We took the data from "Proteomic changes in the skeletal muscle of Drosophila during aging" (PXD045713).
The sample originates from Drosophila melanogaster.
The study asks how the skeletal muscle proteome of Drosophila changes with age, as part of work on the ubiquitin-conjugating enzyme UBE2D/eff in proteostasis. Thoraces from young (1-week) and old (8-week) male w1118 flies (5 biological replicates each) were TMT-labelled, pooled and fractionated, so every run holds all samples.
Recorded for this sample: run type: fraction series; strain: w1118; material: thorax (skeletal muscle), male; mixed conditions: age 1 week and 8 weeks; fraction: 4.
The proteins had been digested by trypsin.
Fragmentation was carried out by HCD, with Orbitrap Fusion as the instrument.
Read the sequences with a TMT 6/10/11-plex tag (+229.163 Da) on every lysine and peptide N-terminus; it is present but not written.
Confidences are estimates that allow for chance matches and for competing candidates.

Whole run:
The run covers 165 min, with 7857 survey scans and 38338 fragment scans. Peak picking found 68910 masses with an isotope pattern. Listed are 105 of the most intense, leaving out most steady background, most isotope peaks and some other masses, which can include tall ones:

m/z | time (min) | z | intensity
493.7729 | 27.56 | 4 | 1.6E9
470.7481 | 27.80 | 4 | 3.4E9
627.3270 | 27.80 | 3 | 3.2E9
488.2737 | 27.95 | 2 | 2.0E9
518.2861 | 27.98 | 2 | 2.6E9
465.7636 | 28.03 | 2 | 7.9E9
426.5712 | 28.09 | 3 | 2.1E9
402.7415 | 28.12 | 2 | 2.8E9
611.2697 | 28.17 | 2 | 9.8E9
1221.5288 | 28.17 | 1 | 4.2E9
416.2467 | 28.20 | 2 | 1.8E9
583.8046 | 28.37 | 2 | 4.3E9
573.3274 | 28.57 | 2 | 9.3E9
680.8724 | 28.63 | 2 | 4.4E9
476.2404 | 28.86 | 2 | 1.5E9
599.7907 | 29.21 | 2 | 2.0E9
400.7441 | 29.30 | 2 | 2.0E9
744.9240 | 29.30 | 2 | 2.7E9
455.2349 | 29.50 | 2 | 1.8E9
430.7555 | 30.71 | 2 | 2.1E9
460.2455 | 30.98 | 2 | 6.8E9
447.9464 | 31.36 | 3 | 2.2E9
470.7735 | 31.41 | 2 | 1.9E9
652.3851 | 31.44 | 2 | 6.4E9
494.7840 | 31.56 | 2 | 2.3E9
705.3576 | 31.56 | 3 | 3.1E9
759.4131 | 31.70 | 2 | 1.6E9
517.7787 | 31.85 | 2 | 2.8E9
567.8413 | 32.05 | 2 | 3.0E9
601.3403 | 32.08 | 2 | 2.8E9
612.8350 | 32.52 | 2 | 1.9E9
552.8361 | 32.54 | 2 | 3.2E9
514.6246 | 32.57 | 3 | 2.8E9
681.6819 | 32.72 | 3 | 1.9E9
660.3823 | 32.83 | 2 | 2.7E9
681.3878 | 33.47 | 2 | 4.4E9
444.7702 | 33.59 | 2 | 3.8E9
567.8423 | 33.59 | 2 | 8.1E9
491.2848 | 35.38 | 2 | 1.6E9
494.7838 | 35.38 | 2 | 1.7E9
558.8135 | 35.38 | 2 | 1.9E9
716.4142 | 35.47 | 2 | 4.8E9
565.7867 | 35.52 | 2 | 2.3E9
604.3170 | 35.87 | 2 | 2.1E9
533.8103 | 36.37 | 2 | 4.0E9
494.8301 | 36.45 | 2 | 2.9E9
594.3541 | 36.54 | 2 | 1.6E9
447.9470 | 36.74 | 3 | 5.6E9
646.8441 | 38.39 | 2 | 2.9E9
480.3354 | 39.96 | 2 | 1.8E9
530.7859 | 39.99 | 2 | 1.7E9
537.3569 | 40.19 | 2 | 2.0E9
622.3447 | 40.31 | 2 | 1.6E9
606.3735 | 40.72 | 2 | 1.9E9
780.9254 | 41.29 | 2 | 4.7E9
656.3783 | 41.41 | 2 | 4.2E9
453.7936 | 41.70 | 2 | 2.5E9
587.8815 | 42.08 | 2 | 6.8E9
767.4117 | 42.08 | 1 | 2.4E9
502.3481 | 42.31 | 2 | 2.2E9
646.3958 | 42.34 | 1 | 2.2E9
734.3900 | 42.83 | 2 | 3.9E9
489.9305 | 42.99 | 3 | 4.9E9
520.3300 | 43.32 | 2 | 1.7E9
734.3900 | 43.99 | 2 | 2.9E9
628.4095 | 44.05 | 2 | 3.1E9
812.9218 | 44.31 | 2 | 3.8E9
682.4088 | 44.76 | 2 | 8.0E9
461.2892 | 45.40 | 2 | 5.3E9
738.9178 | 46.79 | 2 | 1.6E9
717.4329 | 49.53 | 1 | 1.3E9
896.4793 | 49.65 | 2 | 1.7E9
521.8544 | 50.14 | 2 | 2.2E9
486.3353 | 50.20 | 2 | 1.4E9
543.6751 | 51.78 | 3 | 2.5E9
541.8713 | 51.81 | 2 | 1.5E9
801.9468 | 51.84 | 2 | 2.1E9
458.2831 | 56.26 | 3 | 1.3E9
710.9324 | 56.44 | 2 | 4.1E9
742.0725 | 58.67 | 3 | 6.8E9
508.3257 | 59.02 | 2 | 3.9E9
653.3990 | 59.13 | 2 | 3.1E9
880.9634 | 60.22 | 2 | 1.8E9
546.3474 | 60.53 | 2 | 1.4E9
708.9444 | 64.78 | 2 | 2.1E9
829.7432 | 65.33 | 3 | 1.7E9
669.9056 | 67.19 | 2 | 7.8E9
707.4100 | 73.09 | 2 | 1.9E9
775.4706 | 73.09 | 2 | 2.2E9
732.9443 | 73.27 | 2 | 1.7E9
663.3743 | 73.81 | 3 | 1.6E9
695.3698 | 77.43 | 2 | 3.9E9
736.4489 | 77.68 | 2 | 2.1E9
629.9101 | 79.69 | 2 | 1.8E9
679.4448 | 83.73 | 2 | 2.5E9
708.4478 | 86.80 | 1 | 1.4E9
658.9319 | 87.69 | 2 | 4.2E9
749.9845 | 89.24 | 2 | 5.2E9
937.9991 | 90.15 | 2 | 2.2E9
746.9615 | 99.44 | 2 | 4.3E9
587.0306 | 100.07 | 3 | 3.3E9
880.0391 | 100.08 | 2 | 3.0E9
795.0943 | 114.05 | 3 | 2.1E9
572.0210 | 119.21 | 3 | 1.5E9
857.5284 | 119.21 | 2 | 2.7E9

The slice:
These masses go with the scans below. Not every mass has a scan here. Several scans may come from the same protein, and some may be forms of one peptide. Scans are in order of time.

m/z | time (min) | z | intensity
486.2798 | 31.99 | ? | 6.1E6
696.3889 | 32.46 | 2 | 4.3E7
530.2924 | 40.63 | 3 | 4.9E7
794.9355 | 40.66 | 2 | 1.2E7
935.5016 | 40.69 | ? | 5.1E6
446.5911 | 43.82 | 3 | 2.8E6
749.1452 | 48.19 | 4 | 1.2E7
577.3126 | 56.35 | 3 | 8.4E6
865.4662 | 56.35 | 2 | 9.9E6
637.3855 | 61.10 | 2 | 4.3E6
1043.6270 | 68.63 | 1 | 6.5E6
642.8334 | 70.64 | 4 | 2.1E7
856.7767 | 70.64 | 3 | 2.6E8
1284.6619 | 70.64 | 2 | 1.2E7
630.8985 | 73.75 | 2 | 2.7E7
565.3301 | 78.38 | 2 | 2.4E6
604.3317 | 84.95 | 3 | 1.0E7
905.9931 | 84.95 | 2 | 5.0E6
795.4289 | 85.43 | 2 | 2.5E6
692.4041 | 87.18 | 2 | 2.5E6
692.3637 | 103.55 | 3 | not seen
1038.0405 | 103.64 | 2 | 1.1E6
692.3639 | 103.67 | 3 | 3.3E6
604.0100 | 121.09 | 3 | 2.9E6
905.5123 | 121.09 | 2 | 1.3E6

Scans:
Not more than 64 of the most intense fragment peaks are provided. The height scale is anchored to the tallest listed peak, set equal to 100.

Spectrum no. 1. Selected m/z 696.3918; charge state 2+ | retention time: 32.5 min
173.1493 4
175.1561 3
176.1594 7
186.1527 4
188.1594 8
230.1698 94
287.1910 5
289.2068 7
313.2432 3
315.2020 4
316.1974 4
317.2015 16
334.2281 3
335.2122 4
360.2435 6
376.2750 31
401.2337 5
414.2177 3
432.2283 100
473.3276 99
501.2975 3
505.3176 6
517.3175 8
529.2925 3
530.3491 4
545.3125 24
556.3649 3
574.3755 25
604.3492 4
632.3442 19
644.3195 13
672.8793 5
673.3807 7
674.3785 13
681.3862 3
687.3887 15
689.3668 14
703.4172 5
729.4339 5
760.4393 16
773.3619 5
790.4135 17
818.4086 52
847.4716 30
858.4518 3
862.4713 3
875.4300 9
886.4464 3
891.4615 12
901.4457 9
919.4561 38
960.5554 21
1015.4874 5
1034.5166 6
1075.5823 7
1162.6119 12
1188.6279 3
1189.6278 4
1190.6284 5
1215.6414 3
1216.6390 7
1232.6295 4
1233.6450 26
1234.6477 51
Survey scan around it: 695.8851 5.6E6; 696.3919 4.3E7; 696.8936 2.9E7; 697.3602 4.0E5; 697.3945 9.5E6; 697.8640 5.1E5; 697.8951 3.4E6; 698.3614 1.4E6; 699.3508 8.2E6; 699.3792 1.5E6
Peak assignments: {"230.1698": "intact tag", "289.2068": "a1", "317.2015": "b1", "376.2750": "y1", "414.2177": "b2-H2O", "432.2283": "b2", "473.3276": "y2", "517.3175": "a3", "529.2925": "y8-H2O 2+", "545.3125": "b3", "556.3649": "y3-H2O", "574.3755": "y3", "604.3492": "a4", "632.3442": "b4", "687.3887": "precursor-H2O 2+", "689.3668": "b5", "703.4172": "y4", "760.4393": "y5", "790.4135": "a6", "818.4086": "b6", "847.4716": "y6", "891.4615": "a7", "901.4457": "b7-H2O", "919.4561": "b7", "960.5554": "y7", "1075.5823": "y8"}
Top hit: SDISGETPK
Probability correct: 0.99
Protein: LP10114p (CG18858-RA, C3KGK6)

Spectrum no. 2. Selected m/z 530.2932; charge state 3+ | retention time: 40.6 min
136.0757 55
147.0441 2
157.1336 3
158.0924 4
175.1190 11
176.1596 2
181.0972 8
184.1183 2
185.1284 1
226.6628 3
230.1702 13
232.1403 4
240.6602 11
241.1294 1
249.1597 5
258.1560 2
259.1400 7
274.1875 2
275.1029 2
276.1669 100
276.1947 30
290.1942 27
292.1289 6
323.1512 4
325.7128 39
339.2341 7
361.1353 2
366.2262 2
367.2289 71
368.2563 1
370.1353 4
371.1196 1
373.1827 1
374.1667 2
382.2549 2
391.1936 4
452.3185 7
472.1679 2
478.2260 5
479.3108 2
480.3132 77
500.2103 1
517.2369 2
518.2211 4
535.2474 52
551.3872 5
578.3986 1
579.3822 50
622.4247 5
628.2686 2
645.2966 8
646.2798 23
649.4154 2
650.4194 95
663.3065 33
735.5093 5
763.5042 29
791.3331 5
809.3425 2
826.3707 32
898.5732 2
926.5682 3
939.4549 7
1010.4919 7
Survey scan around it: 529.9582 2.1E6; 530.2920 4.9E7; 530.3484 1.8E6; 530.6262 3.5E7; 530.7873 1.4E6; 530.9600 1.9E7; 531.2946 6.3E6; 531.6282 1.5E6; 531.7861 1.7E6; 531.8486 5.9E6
Peak assignments: {"136.0757": "imm Y", "157.1336": "internal AL-CO", "158.0924": "y1-NH3", "175.1190": "y1", "184.1183": "b1 2+", "185.1284": "internal AL", "230.1702": "intact tag", "240.6602": "b2 2+", "258.1560": "y2-H2O", "259.1400": "y2-NH3", "276.1669": "y2", "290.1942": "b3 2+", "292.1289": "internal YQ", "323.1512": "y6-H2O 2+", "325.7128": "b4 2+", "339.2341": "a1", "361.1353": "internal GSDT", "367.2289": "b1", "373.1827": "y3-H2O", "374.1667": "y3-NH3", "382.2549": "b5 2+", "391.1936": "y3", "452.3185": "a2", "478.2260": "y4", "480.3132": "b2", "517.2369": "y5-H2O", "518.2211": "y5-NH3", "535.2474": "y5", "551.3872": "a3", "579.3822": "b3", "622.4247": "a4", "645.2966": "y6-H2O", "646.2798": "y6-NH3", "650.4194": "b4", "663.3065": "y6", "735.5093": "a5", "763.5042": "b5", "809.3425": "y7-NH3", "826.3707": "y7", "898.5732": "a6", "926.5682": "b6", "939.4549": "y8", "1010.4919": "y9"}
Top hit: HLVALYQGSDTR
Probability correct: 0.99
Protein: alpha-glucosidase (CD98hc, A0A0B4KGE4)

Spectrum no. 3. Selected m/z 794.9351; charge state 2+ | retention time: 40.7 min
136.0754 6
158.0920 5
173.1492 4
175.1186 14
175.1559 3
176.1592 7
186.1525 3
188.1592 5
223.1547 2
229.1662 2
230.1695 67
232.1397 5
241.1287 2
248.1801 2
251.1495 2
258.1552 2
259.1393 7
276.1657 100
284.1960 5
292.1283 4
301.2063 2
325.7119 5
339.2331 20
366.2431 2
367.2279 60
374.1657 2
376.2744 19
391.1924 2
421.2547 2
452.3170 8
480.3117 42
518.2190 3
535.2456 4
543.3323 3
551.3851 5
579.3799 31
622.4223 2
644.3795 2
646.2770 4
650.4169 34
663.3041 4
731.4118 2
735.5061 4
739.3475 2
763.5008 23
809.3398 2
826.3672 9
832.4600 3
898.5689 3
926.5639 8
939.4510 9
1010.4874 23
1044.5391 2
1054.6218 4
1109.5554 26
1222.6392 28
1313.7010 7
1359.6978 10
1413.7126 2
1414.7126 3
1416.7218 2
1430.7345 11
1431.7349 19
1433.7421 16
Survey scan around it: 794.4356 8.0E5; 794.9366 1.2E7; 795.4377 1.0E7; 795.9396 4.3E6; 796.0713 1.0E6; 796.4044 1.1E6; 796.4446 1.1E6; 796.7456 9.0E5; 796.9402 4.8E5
The same neutral mass as scan 2, in a different charge state and at about the same time. Shared peaks include scan 2's y1, y2, y3, y5, y6, y7, y8 and y9.
Peak assignments: {"136.0754": "imm Y", "158.0920": "y1-NH3", "175.1186": "y1", "230.1695": "intact tag", "258.1552": "y2-H2O", "259.1393": "y2-NH3", "276.1657": "y2", "284.1960": "internal LVA", "292.1283": "internal YQ", "339.2331": "a1", "367.2279": "b1", "374.1657": "y3-NH3", "391.1924": "y3", "452.3170": "a2", "480.3117": "b2", "518.2190": "y5-NH3", "535.2456": "y5", "551.3851": "a3", "579.3799": "b3", "622.4223": "a4", "646.2770": "y6-NH3", "650.4169": "b4", "663.3041": "y6", "735.5061": "a5", "763.5008": "b5", "809.3398": "y7-NH3", "826.3672": "y7", "898.5689": "a6", "926.5639": "b6", "939.4510": "y8", "1010.4874": "y9", "1054.6218": "b7", "1109.5554": "y10", "1222.6392": "y11", "1313.7010": "b10"}
Top hit: HLVALYQGSDTR
Probability correct: 0.99
Protein: alpha-glucosidase (CD98hc, A0A0B4KGE4)

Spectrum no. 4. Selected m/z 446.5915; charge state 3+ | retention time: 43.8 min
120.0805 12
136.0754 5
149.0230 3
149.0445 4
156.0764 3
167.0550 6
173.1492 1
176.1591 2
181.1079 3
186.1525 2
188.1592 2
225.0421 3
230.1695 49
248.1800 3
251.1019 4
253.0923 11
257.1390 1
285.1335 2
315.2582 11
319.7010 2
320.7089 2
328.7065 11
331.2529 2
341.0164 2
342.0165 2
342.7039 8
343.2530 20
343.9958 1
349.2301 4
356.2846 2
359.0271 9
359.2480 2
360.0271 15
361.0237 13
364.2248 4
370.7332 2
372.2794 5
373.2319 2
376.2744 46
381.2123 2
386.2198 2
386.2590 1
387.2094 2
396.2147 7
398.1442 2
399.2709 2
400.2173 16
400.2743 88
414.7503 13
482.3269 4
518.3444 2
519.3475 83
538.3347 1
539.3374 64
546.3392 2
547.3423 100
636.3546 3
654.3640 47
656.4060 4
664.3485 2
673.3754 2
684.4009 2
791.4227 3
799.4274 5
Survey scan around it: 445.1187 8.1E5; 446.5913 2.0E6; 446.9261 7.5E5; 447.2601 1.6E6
Peak assignments: {"120.0805": "imm F", "136.0754": "imm Y", "230.1695": "intact tag", "253.0923": "internal HD", "257.1390": "internal FH-CO", "285.1335": "internal FH", "315.2582": "a1", "342.7039": "b4 2+", "343.2530": "b1", "359.2480": "y1-NH3", "372.2794": "a2", "376.2744": "y1", "387.2094": "y4-H2O 2+", "396.2147": "y4 2+", "400.2173": "b5 2+", "400.2743": "b2", "519.3475": "a3", "539.3374": "y2", "547.3423": "b3", "636.3546": "y3-H2O", "654.3640": "y3", "656.4060": "a4", "684.4009": "b4", "791.4227": "y4", "799.4274": "b5"}
Top hit: LGFHDYK
Probability correct: 0.99
Protein: Protein Dr1 (NC2beta, Q9VJQ5)

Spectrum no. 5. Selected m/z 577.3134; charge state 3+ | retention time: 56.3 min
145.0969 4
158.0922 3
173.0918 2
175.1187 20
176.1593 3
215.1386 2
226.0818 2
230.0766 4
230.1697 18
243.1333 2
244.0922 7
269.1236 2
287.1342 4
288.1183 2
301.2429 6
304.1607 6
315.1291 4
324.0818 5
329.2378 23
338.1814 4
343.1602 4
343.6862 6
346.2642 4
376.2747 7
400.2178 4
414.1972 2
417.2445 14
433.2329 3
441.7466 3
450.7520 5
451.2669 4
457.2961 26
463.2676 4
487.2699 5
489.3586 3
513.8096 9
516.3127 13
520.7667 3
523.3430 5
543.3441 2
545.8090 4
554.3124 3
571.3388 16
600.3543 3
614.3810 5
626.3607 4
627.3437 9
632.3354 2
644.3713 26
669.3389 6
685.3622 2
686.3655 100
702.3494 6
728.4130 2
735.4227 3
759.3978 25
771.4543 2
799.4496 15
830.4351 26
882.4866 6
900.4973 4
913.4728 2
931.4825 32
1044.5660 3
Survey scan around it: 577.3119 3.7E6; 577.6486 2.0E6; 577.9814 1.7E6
Peak assignments: {"158.0922": "y1-NH3", "175.1187": "y1", "230.1697": "intact tag", "487.2699": "b2", "600.3543": "b3", "632.3354": "y5", "686.3655": "y11 2+", "728.4130": "b4"}
Top hit: EQLQQELIENTR
Probability correct: 0.90
Protein: Protein KRI1 homolog (CG5645, Q9VTU0)

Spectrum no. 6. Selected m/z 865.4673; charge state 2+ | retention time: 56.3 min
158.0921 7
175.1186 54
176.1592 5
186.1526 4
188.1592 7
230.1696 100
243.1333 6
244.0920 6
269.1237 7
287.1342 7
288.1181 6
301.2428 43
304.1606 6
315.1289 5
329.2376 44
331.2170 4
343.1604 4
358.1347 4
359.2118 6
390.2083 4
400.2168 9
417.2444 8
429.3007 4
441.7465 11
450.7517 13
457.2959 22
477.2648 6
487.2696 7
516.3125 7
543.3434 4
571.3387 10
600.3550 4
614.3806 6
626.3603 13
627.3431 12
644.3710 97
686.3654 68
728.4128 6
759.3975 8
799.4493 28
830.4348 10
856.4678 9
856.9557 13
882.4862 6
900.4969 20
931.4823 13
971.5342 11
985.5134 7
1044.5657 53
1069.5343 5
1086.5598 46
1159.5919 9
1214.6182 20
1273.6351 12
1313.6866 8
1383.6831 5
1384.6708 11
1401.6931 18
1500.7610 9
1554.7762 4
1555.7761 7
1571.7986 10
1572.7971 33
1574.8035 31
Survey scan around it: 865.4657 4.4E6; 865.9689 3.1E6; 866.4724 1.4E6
Same neutral mass as scan 5, at another charge and at about the same time. The peaks in common include that scan's b2, b3, b4, y1 and y11 2+.
Peak assignments: {"158.0921": "y1-NH3", "175.1186": "y1", "230.1696": "intact tag", "331.2170": "a1", "359.2118": "b1", "390.2083": "y3", "487.2696": "b2", "600.3550": "b3", "686.3654": "y11 2+", "728.4128": "b4", "856.4678": "b5", "856.9557": "precursor-NH3 2+", "985.5134": "b6"}
Top hit: EQLQQELIENTR
Probability correct: 0.99
Protein: Protein KRI1 homolog (CG5645, Q9VTU0)

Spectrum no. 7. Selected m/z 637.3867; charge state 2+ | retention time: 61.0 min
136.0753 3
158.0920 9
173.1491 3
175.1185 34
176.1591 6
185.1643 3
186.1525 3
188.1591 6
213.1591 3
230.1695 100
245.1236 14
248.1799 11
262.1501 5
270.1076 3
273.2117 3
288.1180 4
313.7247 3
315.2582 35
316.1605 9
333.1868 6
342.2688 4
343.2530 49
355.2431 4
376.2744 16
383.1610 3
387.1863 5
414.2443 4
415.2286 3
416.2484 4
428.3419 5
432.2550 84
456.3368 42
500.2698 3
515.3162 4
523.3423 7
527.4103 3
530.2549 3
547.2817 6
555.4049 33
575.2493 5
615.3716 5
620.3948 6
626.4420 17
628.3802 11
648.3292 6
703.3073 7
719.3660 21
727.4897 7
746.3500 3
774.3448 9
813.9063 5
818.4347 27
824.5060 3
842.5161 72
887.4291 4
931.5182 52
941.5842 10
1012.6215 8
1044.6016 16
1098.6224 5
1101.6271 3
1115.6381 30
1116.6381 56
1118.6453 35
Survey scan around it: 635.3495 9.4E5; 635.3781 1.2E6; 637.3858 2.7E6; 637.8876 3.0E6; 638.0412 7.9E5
Peak assignments: {"158.0920": "y1-NH3", "175.1185": "y1", "185.1643": "internal LV-CO", "213.1591": "internal LV", "230.1695": "intact tag", "245.1236": "y2-NH3", "262.1501": "y2", "270.1076": "internal ATD-H2O", "288.1180": "internal ATD", "315.2582": "a1", "316.1605": "y3-NH3", "333.1868": "y3", "343.2530": "b1", "387.1863": "internal VATD", "414.2443": "y4-H2O", "415.2286": "y4-NH3", "428.3419": "a2", "432.2550": "y4", "456.3368": "b2", "527.4103": "a3", "530.2549": "y5-NH3", "547.2817": "y5", "555.4049": "b3", "626.4420": "b4", "628.3802": "precursor-H2O 2+", "648.3292": "y6", "719.3660": "y7", "727.4897": "b5", "818.4347": "y8", "824.5060": "b6-H2O", "842.5161": "b6", "931.5182": "y9", "941.5842": "b7", "1012.6215": "b8"}
Top hit: ILVATDVASR
Probability correct: 0.99
Protein: RNA helicase (Dmel\CG7878, Q7K4L8)

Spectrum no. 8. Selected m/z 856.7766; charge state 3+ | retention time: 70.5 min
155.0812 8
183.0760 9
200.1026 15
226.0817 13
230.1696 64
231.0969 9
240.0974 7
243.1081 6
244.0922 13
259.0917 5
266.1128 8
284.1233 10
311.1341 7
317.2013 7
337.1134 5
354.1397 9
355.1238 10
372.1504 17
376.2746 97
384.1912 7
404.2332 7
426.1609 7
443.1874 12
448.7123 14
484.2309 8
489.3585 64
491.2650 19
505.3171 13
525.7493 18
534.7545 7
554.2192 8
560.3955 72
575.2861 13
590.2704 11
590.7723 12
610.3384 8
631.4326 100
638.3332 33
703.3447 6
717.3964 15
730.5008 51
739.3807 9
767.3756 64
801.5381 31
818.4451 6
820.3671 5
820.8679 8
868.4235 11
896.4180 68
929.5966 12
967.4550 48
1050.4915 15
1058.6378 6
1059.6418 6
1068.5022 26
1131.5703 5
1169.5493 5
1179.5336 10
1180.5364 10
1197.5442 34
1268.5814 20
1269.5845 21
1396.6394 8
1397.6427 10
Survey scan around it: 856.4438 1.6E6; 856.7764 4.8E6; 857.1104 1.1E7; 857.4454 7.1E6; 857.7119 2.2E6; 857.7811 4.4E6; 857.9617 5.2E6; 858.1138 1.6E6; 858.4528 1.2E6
Peak assignments: {"200.1026": "internal AQ", "226.0817": "internal NE-H2O", "230.1696": "intact tag", "231.0969": "internal TE", "243.1081": "internal QN", "244.0922": "internal NE", "259.0917": "internal EE", "317.2013": "b1", "354.1397": "internal QNE-H2O", "372.1504": "internal QNE", "376.2746": "y1", "404.2332": "b2", "443.1874": "internal EAQN", "489.3585": "y2", "491.2650": "b3", "560.3955": "y3", "610.3384": "a4", "631.4326": "y4", "638.3332": "b4", "730.5008": "y5", "739.3807": "a5", "767.3756": "b5", "801.5381": "y6", "868.4235": "a6", "896.4180": "b6", "929.5966": "y7", "967.4550": "b7", "1050.4915": "b8-H2O", "1058.6378": "y8", "1059.6418": "y8 13C", "1068.5022": "b8", "1169.5493": "a9", "1179.5336": "b9-H2O", "1180.5364": "b9-H2O 13C", "1197.5442": "b9", "1268.5814": "b10", "1269.5845": "b10 13C", "1396.6394": "b11", "1397.6427": "b11 13C"}
Top hit: SSSFEEATEAQNEQAVAALK
Probability correct: 0.99
Protein: Limpet, isoform K (Lmpt, Q7KUQ6)

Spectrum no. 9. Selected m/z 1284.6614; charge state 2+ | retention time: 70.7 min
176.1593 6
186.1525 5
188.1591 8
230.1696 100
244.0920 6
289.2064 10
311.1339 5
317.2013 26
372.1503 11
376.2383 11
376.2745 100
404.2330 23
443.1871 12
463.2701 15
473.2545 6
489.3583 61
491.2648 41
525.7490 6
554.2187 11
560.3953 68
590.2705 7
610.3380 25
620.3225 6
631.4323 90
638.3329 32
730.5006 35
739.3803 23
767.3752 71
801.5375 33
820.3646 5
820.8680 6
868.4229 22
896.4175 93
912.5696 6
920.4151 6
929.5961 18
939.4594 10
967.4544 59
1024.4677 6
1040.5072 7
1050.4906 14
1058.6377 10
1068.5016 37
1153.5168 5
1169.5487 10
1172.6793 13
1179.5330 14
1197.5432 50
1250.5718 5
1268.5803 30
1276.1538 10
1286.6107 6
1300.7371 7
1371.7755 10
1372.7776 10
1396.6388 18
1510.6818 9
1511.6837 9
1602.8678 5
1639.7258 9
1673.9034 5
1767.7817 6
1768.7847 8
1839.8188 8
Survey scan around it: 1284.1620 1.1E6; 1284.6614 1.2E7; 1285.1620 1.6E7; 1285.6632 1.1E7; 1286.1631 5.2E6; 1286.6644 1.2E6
The same neutral mass as scan 8, at another charge and at about the same time. Shared peaks include scan 8's y1, y2, y3, y4, y5, y6, y7 and y8.
Peak assignments: {"230.1696": "intact tag", "244.0920": "internal NE", "289.2064": "a1", "317.2013": "b1", "372.1503": "internal QNE", "376.2383": "a2", "376.2745": "y1", "404.2330": "b2", "443.1871": "internal EAQN", "463.2701": "a3", "473.2545": "b3-H2O", "489.3583": "y2", "491.2648": "b3", "560.3953": "y3", "610.3380": "a4", "620.3225": "b4-H2O", "631.4323": "y4", "638.3329": "b4", "730.5006": "y5", "739.3803": "a5", "767.3752": "b5", "801.5375": "y6", "868.4229": "a6", "896.4175": "b6", "912.5696": "y7-NH3", "929.5961": "y7", "939.4594": "a7", "967.4544": "b7", "1040.5072": "a8", "1050.4906": "b8-H2O", "1058.6377": "y8", "1068.5016": "b8", "1169.5487": "a9", "1172.6793": "y9", "1179.5330": "b9-H2O", "1197.5432": "b9", "1250.5718": "b10-H2O", "1268.5803": "b10", "1276.1538": "precursor-NH3 2+", "1300.7371": "y10", "1371.7755": "y11", "1372.7776": "y11 13C", "1396.6388": "b11", "1510.6818": "b12", "1511.6837": "b12 13C", "1639.7258": "b13", "1767.7817": "b14", "1768.7847": "b14 13C"}
Top hit: SSSFEEATEAQNEQAVAALK
Probability correct: 0.99
Protein: Limpet, isoform K (Lmpt, Q7KUQ6)

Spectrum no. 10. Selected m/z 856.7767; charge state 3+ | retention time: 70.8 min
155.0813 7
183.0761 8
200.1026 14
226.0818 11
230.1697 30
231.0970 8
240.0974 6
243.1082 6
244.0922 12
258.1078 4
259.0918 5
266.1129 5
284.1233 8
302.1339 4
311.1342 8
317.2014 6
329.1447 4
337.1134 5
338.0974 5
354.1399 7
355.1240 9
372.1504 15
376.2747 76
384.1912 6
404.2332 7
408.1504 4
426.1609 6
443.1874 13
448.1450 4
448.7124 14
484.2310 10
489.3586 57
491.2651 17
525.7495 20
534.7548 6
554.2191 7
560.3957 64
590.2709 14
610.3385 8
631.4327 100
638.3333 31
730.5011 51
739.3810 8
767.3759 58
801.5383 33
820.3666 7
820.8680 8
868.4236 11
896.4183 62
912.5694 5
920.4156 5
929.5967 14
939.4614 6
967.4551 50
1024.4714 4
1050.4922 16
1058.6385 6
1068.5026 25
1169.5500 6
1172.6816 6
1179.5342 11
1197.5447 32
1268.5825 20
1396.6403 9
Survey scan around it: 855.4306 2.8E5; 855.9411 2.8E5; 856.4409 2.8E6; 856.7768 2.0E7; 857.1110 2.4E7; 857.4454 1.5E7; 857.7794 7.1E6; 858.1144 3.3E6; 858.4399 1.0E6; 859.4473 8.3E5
The same neutral mass as scan 9, at another charge and at about the same time. Recurring here: scan 9's y2, y3, y4, y5, y6, y7, y8 and y9.
Peak assignments: {"200.1026": "internal AQ", "226.0818": "internal NE-H2O", "230.1697": "intact tag", "231.0970": "internal TE", "240.0974": "internal EQ-H2O", "243.1082": "internal QN", "244.0922": "internal NE", "258.1078": "internal EQ", "259.0918": "internal EE", "284.1233": "internal EAT-H2O", "302.1339": "internal EAT", "311.1342": "internal EAQ-H2O", "317.2014": "b1", "329.1447": "internal EAQ", "354.1399": "internal QNE-H2O", "372.1504": "internal QNE", "376.2747": "y1", "404.2332": "b2", "443.1874": "internal EAQN", "489.3586": "y2", "491.2651": "b3", "560.3957": "y3", "610.3385": "a4", "631.4327": "y4", "638.3333": "b4", "730.5011": "y5", "739.3810": "a5", "767.3759": "b5", "801.5383": "y6", "868.4236": "a6", "896.4183": "b6", "912.5694": "y7-NH3", "929.5967": "y7", "939.4614": "a7", "967.4551": "b7", "1050.4922": "b8-H2O", "1058.6385": "y8", "1068.5026": "b8", "1169.5500": "a9", "1172.6816": "y9", "1179.5342": "b9-H2O", "1197.5447": "b9", "1268.5825": "b10", "1396.6403": "b11"}
Top hit: SSSFEEATEAQNEQAVAALK
Probability correct: 0.99
Protein: Limpet, isoform K (Lmpt, Q7KUQ6)

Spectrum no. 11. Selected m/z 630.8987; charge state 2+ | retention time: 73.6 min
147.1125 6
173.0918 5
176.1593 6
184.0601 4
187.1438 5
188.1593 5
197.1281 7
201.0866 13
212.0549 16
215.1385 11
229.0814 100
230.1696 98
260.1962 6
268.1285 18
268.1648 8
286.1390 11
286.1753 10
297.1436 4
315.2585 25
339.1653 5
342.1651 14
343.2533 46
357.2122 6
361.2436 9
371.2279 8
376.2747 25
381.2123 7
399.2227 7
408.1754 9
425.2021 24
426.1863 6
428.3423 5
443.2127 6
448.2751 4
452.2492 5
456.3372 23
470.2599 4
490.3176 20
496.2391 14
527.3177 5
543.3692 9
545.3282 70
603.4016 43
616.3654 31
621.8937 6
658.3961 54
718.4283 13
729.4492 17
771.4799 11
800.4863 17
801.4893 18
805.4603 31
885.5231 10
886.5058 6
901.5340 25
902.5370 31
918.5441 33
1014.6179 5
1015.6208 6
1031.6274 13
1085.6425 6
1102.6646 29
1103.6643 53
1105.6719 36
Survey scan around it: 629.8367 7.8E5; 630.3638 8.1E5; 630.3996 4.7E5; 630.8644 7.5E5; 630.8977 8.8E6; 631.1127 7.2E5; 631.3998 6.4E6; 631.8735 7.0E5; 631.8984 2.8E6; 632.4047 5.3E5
Peak assignments: {"230.1696": "intact tag", "315.2585": "a1", "343.2533": "b1", "376.2747": "y1", "428.3423": "a2", "456.3372": "b2", "490.3176": "y2", "543.3692": "b3", "603.4016": "y3", "621.8937": "precursor-H2O 2+", "658.3961": "b4", "718.4283": "y4", "771.4799": "b5", "805.4603": "y5", "885.5231": "b6", "918.5441": "y6"}
Top hit: LLSDLNK
Probability correct: 0.99
Protein: Elongator complex protein 2 (Elp2, Q7K4B3)

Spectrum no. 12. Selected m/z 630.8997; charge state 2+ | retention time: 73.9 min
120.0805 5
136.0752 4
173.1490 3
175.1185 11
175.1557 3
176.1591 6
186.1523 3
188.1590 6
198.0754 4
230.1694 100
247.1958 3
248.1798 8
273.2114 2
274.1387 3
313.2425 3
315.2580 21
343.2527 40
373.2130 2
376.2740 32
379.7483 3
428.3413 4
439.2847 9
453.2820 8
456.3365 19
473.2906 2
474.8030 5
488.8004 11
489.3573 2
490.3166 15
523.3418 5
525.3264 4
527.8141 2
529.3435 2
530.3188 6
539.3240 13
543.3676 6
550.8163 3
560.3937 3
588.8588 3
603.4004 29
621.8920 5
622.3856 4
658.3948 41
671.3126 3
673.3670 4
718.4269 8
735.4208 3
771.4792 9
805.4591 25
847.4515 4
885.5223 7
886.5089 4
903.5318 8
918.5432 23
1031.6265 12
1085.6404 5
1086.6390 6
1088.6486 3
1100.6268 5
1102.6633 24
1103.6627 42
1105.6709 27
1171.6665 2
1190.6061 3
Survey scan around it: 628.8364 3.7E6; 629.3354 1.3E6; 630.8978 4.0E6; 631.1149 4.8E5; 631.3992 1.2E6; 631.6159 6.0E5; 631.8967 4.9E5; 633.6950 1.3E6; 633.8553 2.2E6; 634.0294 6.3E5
The same precursor as scan 11 and at about the same time. Shared peaks include scan 11's b5, b6, y1, y2, y3, y4, y5 and y6.
Peak assignments: {"230.1694": "intact tag", "315.2580": "a1", "343.2527": "b1", "376.2740": "y1", "428.3413": "a2", "456.3365": "b2", "473.2906": "y2-NH3", "490.3166": "y2", "543.3676": "b3", "603.4004": "y3", "621.8920": "precursor-H2O 2+", "622.3856": "precursor-NH3 2+", "658.3948": "b4", "718.4269": "y4", "771.4792": "b5", "805.4591": "y5", "885.5223": "b6", "918.5432": "y6"}
Top hit: LLSDLNK
Probability correct: 0.99
Protein: Elongator complex protein 2 (Elp2, Q7K4B3)

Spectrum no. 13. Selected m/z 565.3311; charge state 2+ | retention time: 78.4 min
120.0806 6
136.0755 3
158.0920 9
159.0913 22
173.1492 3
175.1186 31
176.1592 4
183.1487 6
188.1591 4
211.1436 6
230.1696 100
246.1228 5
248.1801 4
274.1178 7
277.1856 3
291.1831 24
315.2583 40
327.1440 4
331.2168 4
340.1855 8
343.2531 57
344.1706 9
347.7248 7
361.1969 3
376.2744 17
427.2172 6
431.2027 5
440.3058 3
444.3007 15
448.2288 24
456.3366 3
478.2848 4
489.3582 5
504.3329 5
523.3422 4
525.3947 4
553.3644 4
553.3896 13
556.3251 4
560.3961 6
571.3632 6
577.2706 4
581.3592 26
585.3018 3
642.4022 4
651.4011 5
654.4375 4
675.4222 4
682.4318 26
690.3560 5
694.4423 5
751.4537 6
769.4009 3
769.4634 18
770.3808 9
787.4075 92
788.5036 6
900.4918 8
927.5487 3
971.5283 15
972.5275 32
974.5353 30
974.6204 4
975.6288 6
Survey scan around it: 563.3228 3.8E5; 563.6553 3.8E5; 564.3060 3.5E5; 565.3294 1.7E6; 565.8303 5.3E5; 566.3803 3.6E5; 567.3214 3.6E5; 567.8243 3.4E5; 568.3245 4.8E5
Peak assignments: {"158.0920": "y1-NH3", "159.0913": "imm W", "175.1186": "y1", "183.1487": "internal PL-CO", "211.1436": "internal PL", "230.1696": "intact tag", "246.1228": "internal SW-CO", "274.1178": "internal SW", "315.2583": "a1", "340.1855": "internal PLE", "343.2531": "b1", "344.1706": "y2-NH3", "361.1969": "y2", "427.2172": "internal PLES", "431.2027": "y3-NH3", "440.3058": "b2", "448.2288": "y3", "525.3947": "a3", "553.3896": "b3", "556.3251": "precursor-H2O 2+", "577.2706": "y4", "654.4375": "a4", "682.4318": "b4", "690.3560": "y5", "751.4537": "b5-H2O", "769.4009": "y6-H2O", "769.4634": "b5", "770.3808": "y6-NH3", "787.4075": "y6"}
Top hit: LPLESWR
Probability correct: 0.99
Protein: Nuclear receptor-binding protein homolog (Madm, Q9Y0Y6)

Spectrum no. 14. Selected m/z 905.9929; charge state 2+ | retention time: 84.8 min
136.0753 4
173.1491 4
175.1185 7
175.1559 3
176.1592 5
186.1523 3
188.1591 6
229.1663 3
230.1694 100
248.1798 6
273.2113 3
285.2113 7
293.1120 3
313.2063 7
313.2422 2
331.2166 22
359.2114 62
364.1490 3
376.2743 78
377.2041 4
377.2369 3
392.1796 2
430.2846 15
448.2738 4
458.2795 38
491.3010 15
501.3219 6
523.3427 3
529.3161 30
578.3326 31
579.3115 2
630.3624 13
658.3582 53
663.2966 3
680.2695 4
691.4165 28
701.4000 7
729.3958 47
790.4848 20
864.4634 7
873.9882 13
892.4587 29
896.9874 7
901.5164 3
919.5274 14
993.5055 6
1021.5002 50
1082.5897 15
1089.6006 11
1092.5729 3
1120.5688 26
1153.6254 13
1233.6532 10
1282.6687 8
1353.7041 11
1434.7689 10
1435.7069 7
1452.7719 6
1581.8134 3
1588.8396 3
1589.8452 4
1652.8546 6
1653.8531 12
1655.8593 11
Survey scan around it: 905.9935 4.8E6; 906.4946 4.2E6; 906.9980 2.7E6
Peak assignments: {"136.0753": "imm Y", "230.1694": "intact tag", "293.1120": "internal YE", "331.2166": "a1", "359.2114": "b1", "364.1490": "internal EAY", "376.2743": "y1", "392.1796": "internal YEV", "430.2846": "a2", "458.2795": "b2", "491.3010": "y2", "501.3219": "a3", "529.3161": "b3", "578.3326": "y3", "630.3624": "a4", "658.3582": "b4", "691.4165": "y4", "701.4000": "a5", "729.3958": "b5", "790.4848": "y5", "864.4634": "a6", "892.4587": "b6", "896.9874": "precursor-H2O 2+", "901.5164": "y6-H2O", "919.5274": "y6", "993.5055": "a7", "1021.5002": "b7", "1082.5897": "y7", "1092.5729": "a8", "1120.5688": "b8", "1153.6254": "y8", "1233.6532": "b9", "1282.6687": "y9", "1353.7041": "y10", "1434.7689": "y11-H2O", "1435.7069": "b11", "1452.7719": "y11"}
Top hit: EVAEAYEVLSDK
Probability correct: 0.99
Protein: FI02090p (Dmel\CG5001, Q9VPY9)

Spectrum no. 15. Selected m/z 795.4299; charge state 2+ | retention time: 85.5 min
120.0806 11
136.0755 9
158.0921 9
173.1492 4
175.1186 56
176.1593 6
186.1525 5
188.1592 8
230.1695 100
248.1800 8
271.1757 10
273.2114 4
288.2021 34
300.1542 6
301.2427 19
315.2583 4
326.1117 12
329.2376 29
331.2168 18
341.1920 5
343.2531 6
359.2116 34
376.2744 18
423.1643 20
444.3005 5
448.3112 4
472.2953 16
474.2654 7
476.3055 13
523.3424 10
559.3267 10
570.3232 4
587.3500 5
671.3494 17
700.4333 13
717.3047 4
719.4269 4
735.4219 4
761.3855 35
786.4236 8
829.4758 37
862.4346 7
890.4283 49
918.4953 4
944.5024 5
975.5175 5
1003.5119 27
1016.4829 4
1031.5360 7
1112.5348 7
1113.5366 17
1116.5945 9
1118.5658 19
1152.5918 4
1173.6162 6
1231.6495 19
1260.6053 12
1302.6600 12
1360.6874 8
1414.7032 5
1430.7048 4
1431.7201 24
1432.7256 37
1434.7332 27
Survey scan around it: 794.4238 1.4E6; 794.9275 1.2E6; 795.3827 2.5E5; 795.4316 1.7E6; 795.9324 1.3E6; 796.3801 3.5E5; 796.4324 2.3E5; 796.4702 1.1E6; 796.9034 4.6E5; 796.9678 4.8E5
Peak assignments: {"158.0921": "y1-NH3", "175.1186": "y1", "230.1695": "intact tag", "271.1757": "y2-NH3", "288.2021": "y2", "300.1542": "internal LGE", "331.2168": "a1", "359.2116": "b1", "444.3005": "a2", "472.2953": "b2", "474.2654": "y4", "559.3267": "b3", "570.3232": "y5-NH3", "587.3500": "y5", "700.4333": "y6", "761.3855": "b5", "786.4236": "precursor-H2O 2+", "829.4758": "y7", "862.4346": "a6", "890.4283": "b6", "944.5024": "y8", "975.5175": "a7", "1003.5119": "b7", "1031.5360": "y9", "1116.5945": "b8", "1118.5658": "y10", "1173.6162": "b9", "1231.6495": "y11", "1302.6600": "b10"}
Top hit: ELSSDEILGELR
Probability correct: 0.99
Protein: Probable Ufm1-specific protease 1 (Ufsp1, Q4V6M7)

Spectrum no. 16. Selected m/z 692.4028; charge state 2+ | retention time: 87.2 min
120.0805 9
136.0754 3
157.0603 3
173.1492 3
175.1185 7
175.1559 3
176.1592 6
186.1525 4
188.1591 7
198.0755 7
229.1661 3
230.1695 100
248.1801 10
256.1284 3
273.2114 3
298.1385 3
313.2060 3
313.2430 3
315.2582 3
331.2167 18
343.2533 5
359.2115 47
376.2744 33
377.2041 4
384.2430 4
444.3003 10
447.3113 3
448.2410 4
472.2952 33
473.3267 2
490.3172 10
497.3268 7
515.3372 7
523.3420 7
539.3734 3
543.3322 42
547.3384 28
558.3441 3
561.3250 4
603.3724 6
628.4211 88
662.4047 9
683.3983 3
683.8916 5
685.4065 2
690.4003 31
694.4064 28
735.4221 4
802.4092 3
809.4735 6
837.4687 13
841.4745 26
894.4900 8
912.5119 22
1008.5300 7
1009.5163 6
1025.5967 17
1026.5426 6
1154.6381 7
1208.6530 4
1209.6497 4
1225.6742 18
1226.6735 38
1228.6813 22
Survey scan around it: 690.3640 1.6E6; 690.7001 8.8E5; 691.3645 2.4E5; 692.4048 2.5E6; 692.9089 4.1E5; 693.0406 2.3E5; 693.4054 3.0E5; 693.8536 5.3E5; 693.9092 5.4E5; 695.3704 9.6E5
Peak assignments: {"120.0805": "imm F", "230.1695": "intact tag", "331.2167": "a1", "359.2115": "b1", "376.2744": "y1", "444.3003": "a2", "448.2410": "y6-NH3 2+", "472.2952": "b2", "490.3172": "y2", "515.3372": "a3", "543.3322": "b3", "547.3384": "y3", "662.4047": "a4", "683.3983": "precursor-H2O 2+", "683.8916": "precursor-NH3 2+", "690.4003": "b4", "694.4064": "y4", "809.4735": "a5", "837.4687": "b5", "841.4745": "y5", "894.4900": "b6", "912.5119": "y6", "1008.5300": "b7", "1025.5967": "y7"}
Top hit: ELAFFGNK
Probability correct: 0.99
Protein: Falten (fal, Q965E5)

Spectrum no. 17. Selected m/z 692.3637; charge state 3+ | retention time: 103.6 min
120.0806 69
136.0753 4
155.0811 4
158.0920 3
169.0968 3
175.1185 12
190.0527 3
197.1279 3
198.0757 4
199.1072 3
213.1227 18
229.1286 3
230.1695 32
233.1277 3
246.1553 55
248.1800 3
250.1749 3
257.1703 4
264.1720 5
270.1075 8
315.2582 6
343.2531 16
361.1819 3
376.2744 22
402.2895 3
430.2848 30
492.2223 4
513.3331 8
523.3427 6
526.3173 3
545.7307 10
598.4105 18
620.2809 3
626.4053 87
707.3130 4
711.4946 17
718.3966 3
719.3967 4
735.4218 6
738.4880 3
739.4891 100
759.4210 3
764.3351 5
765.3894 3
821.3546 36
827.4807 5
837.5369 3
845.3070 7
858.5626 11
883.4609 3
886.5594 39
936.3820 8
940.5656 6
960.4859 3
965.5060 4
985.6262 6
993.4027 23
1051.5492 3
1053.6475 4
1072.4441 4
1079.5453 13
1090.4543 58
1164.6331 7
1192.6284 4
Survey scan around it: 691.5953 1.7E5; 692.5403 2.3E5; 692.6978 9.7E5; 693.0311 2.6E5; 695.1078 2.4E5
Peak assignments: {"120.0806": "imm F", "155.0811": "internal PG", "158.0920": "y1-NH3", "175.1185": "y1", "197.1279": "internal PV", "229.1286": "y2-NH3", "230.1695": "intact tag", "246.1553": "y2", "270.1075": "internal PGD", "315.2582": "a1", "343.2531": "b1", "361.1819": "y3", "402.2895": "a2", "430.2848": "b2", "492.2223": "y4", "545.7307": "y11 2+", "598.4105": "a4", "620.2809": "y5", "626.4053": "b4", "707.3130": "y6", "711.4946": "a5", "739.4891": "b5", "764.3351": "y7", "821.3546": "y8", "858.5626": "a6", "886.5594": "b6", "936.3820": "y9", "985.6262": "b7", "993.4027": "y10", "1072.4441": "y11-H2O", "1090.4543": "y11"}
Top hit: LSPVIFVPGDGGSQMDAR
Probability correct: 0.99
Protein: LP10114p (CG18858-RA, C3KGK6)

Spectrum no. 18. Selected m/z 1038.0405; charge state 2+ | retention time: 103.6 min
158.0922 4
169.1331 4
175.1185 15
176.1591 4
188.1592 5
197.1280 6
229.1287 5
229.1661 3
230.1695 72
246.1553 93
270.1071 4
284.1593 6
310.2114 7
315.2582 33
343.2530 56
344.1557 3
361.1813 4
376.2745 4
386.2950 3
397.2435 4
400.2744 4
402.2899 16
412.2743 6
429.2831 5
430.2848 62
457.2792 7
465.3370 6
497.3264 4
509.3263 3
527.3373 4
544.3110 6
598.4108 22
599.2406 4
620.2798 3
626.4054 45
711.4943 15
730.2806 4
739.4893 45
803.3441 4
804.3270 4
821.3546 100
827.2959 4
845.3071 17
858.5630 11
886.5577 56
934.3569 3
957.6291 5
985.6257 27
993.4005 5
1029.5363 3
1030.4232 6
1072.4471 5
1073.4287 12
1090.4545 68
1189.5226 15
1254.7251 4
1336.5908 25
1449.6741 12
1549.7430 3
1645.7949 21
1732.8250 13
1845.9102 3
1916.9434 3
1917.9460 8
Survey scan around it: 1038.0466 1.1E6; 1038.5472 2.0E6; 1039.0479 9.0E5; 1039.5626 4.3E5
The same neutral mass as scan 17, at another charge and at about the same time. Recurring here: scan 17's b7, y1, y2, y3, y5, y8, y10 and y11.
Peak assignments: {"158.0922": "y1-NH3", "169.1331": "internal PV-CO", "175.1185": "y1", "197.1280": "internal PV", "229.1287": "y2-NH3", "230.1695": "intact tag", "246.1553": "y2", "270.1071": "internal PGD", "284.1593": "internal SPV", "310.2114": "internal PVI", "315.2582": "a1", "343.2530": "b1", "344.1557": "y3-NH3", "361.1813": "y3", "397.2435": "internal SPVI", "402.2899": "a2", "412.2743": "b2-H2O", "430.2848": "b2", "457.2792": "internal PVIF", "509.3263": "b3-H2O", "527.3373": "b3", "598.4108": "a4", "620.2798": "y5", "626.4054": "b4", "711.4943": "a5", "739.4893": "b5", "803.3441": "y8-H2O", "804.3270": "y8-NH3", "821.3546": "y8", "858.5630": "a6", "886.5577": "b6", "957.6291": "a7", "985.6257": "b7", "993.4005": "y10", "1029.5363": "precursor-NH3 2+", "1072.4471": "y11-H2O", "1073.4287": "y11-NH3", "1090.4545": "y11", "1189.5226": "y12", "1254.7251": "b10", "1336.5908": "y13", "1449.6741": "y14", "1645.7949": "y16", "1732.8250": "y17"}
Top hit: LSPVIFVPGDGGSQMDAR
Probability correct: 0.99
Protein: LP10114p (CG18858-RA, C3KGK6)

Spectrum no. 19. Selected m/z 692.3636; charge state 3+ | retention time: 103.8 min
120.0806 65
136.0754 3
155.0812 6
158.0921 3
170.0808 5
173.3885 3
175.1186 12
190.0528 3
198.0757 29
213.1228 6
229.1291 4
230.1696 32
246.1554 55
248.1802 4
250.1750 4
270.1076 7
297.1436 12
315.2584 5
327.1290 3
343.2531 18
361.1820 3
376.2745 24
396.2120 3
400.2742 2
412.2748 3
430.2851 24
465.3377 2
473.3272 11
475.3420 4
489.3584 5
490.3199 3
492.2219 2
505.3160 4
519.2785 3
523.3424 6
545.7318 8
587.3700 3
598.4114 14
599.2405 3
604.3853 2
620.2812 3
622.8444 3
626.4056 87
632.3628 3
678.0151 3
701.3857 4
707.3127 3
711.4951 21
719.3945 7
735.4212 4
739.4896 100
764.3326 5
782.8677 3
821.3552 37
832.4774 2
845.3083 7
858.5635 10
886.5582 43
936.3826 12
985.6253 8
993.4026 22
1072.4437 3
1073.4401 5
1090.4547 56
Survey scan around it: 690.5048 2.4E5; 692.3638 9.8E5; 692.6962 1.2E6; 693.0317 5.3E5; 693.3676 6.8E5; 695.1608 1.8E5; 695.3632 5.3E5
Same precursor as scan 17 and at about the same time. The peaks in common include scan 17's y5, y6, y7, y8, y9, y10, y11 and y11 2+.
Peak assignments: {"120.0806": "imm F", "155.0812": "internal PG", "158.0921": "y1-NH3", "175.1186": "y1", "229.1291": "y2-NH3", "230.1696": "intact tag", "246.1554": "y2", "270.1076": "internal PGD", "315.2584": "a1", "327.1290": "internal PGDG", "343.2531": "b1", "361.1820": "y3", "412.2748": "b2-H2O", "430.2851": "b2", "492.2219": "y4", "545.7318": "y11 2+", "598.4114": "a4", "620.2812": "y5", "626.4056": "b4", "707.3127": "y6", "711.4951": "a5", "739.4896": "b5", "764.3326": "y7", "821.3552": "y8", "858.5635": "a6", "886.5582": "b6", "936.3826": "y9", "985.6253": "b7", "993.4026": "y10", "1072.4437": "y11-H2O", "1090.4547": "y11"}
Top hit: LSPVIFVPGDGGSQMDAR
Probability correct: 0.99
Protein: LP10114p (CG18858-RA, C3KGK6)

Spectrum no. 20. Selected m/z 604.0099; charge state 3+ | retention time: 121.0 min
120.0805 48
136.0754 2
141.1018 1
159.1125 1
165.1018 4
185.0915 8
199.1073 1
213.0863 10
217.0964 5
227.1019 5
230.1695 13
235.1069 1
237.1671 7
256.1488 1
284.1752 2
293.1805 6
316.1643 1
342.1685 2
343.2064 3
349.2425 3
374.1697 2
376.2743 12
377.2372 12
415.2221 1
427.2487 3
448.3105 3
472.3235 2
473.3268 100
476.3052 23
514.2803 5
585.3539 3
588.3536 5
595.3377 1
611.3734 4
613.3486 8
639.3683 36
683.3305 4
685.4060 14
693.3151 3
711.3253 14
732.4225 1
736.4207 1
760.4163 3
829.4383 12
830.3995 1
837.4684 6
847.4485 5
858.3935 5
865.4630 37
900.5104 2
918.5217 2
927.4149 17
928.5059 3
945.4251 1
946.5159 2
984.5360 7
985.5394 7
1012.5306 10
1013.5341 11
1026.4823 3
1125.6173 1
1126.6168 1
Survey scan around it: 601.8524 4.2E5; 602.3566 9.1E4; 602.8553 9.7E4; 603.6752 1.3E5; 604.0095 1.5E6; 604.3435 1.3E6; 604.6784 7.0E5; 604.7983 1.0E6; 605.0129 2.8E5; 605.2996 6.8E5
Peak assignments: {"120.0805": "imm F", "136.0754": "imm Y", "185.0915": "internal PD-CO", "199.1073": "internal PE-CO", "213.0863": "internal PD", "227.1019": "internal PE", "230.1695": "intact tag", "237.1671": "y2 2+", "343.2064": "y4 2+", "349.2425": "a1", "374.1697": "internal PEF", "376.2743": "y1", "377.2372": "b1", "448.3105": "a2", "473.3268": "y2", "476.3052": "b2", "588.3536": "y3", "611.3734": "a3", "639.3683": "b3", "685.4060": "y4", "736.4207": "b4", "837.4684": "a5", "847.4485": "b5-H2O", "865.4630": "b5", "984.5360": "a6", "985.5394": "a6 13C", "1012.5306": "b6", "1013.5341": "b6 13C", "1125.6173": "b7", "1126.6168": "b7 13C"}
Top hit: FVYPEFLPDPK
Probability correct: 0.99
Protein: Large ribosomal subunit protein bL19m (mRpL19, Q9VHN6)

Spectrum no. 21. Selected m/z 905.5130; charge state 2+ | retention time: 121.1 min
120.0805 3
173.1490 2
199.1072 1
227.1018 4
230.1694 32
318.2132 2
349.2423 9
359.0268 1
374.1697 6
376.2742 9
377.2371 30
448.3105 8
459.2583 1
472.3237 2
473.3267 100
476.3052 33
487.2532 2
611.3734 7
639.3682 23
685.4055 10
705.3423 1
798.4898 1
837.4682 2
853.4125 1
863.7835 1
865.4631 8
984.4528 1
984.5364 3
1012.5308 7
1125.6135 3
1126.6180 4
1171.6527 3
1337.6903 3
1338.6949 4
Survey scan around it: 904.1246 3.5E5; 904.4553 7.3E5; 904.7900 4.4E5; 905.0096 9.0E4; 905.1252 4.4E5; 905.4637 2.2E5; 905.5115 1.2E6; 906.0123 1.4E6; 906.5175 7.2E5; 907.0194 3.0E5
The same neutral mass as scan 20, at another charge and at about the same time. Recurring here: that scan's b2, b3, b5, b6, b7, y1, y2 and y4.
Peak assignments: {"120.0805": "imm F", "199.1072": "internal PE-CO", "227.1018": "internal PE", "230.1694": "intact tag", "349.2423": "a1", "374.1697": "internal PEF", "376.2742": "y1", "377.2371": "b1", "448.3105": "a2", "473.3267": "y2", "476.3052": "b2", "487.2532": "internal PEFL", "611.3734": "a3", "639.3682": "b3", "685.4055": "y4", "798.4898": "y5", "837.4682": "a5", "865.4631": "b5", "984.5364": "a6", "1012.5308": "b6", "1125.6135": "b7", "1126.6180": "b7 13C", "1171.6527": "y8", "1337.6903": "b9", "1338.6949": "b9 13C"}
Top hit: FVYPEFLPDPK
Probability correct: 0.99
Protein: Large ribosomal subunit protein bL19m (mRpL19, Q9VHN6)

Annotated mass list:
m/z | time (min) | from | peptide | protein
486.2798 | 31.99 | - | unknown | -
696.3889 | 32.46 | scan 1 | SDISGETPK | LP10114p (C3KGK6)
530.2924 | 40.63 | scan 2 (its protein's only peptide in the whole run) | HLVALYQGSDTR | CD98hc (rests on one peptide)
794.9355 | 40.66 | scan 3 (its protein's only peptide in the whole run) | HLVALYQGSDTR | CD98hc (rests on one peptide)
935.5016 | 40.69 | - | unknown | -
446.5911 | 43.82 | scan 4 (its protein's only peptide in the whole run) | LGFHDYK | NC2beta (rests on one peptide)
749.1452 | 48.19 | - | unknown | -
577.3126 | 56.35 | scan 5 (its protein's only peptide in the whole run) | EQLQQELIENTR | CG5645 (rests on one peptide)
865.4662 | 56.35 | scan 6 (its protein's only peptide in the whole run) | EQLQQELIENTR | CG5645 (rests on one peptide)
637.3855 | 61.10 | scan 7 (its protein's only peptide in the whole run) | ILVATDVASR | RNA helicase (Q7K4L8) (rests on one peptide)
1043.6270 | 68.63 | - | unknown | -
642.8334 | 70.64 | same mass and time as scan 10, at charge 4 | SSSFEEATEAQNEQAVAALK | Lmpt
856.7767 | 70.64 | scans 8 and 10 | SSSFEEATEAQNEQAVAALK | Lmpt
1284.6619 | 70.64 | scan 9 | SSSFEEATEAQNEQAVAALK | Lmpt
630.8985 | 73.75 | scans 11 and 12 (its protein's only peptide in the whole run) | LLSDLNK | Elp2 (rests on one peptide)
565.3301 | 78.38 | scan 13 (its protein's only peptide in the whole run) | LPLESWR | Madm (rests on one peptide)
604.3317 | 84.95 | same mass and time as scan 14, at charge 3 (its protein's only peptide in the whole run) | EVAEAYEVLSDK | FI02090p (Q9VPY9) (rests on one peptide)
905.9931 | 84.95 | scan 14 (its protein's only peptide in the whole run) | EVAEAYEVLSDK | FI02090p (Q9VPY9) (rests on one peptide)
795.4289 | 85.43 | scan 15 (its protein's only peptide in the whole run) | ELSSDEILGELR | Ufsp1 (rests on one peptide)
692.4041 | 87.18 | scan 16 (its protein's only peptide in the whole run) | ELAFFGNK | fal (rests on one peptide)
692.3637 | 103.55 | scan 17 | LSPVIFVPGDGGSQMDAR | LP10114p (C3KGK6)
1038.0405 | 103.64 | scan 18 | LSPVIFVPGDGGSQMDAR | LP10114p (C3KGK6)
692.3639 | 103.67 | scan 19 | LSPVIFVPGDGGSQMDAR | LP10114p (C3KGK6)
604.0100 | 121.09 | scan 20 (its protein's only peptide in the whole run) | FVYPEFLPDPK | mRpL19 (rests on one peptide)
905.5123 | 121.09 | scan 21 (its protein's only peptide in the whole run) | FVYPEFLPDPK | mRpL19 (rests on one peptide)

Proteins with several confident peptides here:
- Scans 1, 17, 18 and 19: 2 peptides of LP10114p (CG18858-RA, C3KGK6). These scans cover residues 50-67 and 360-368 of its 427 residues.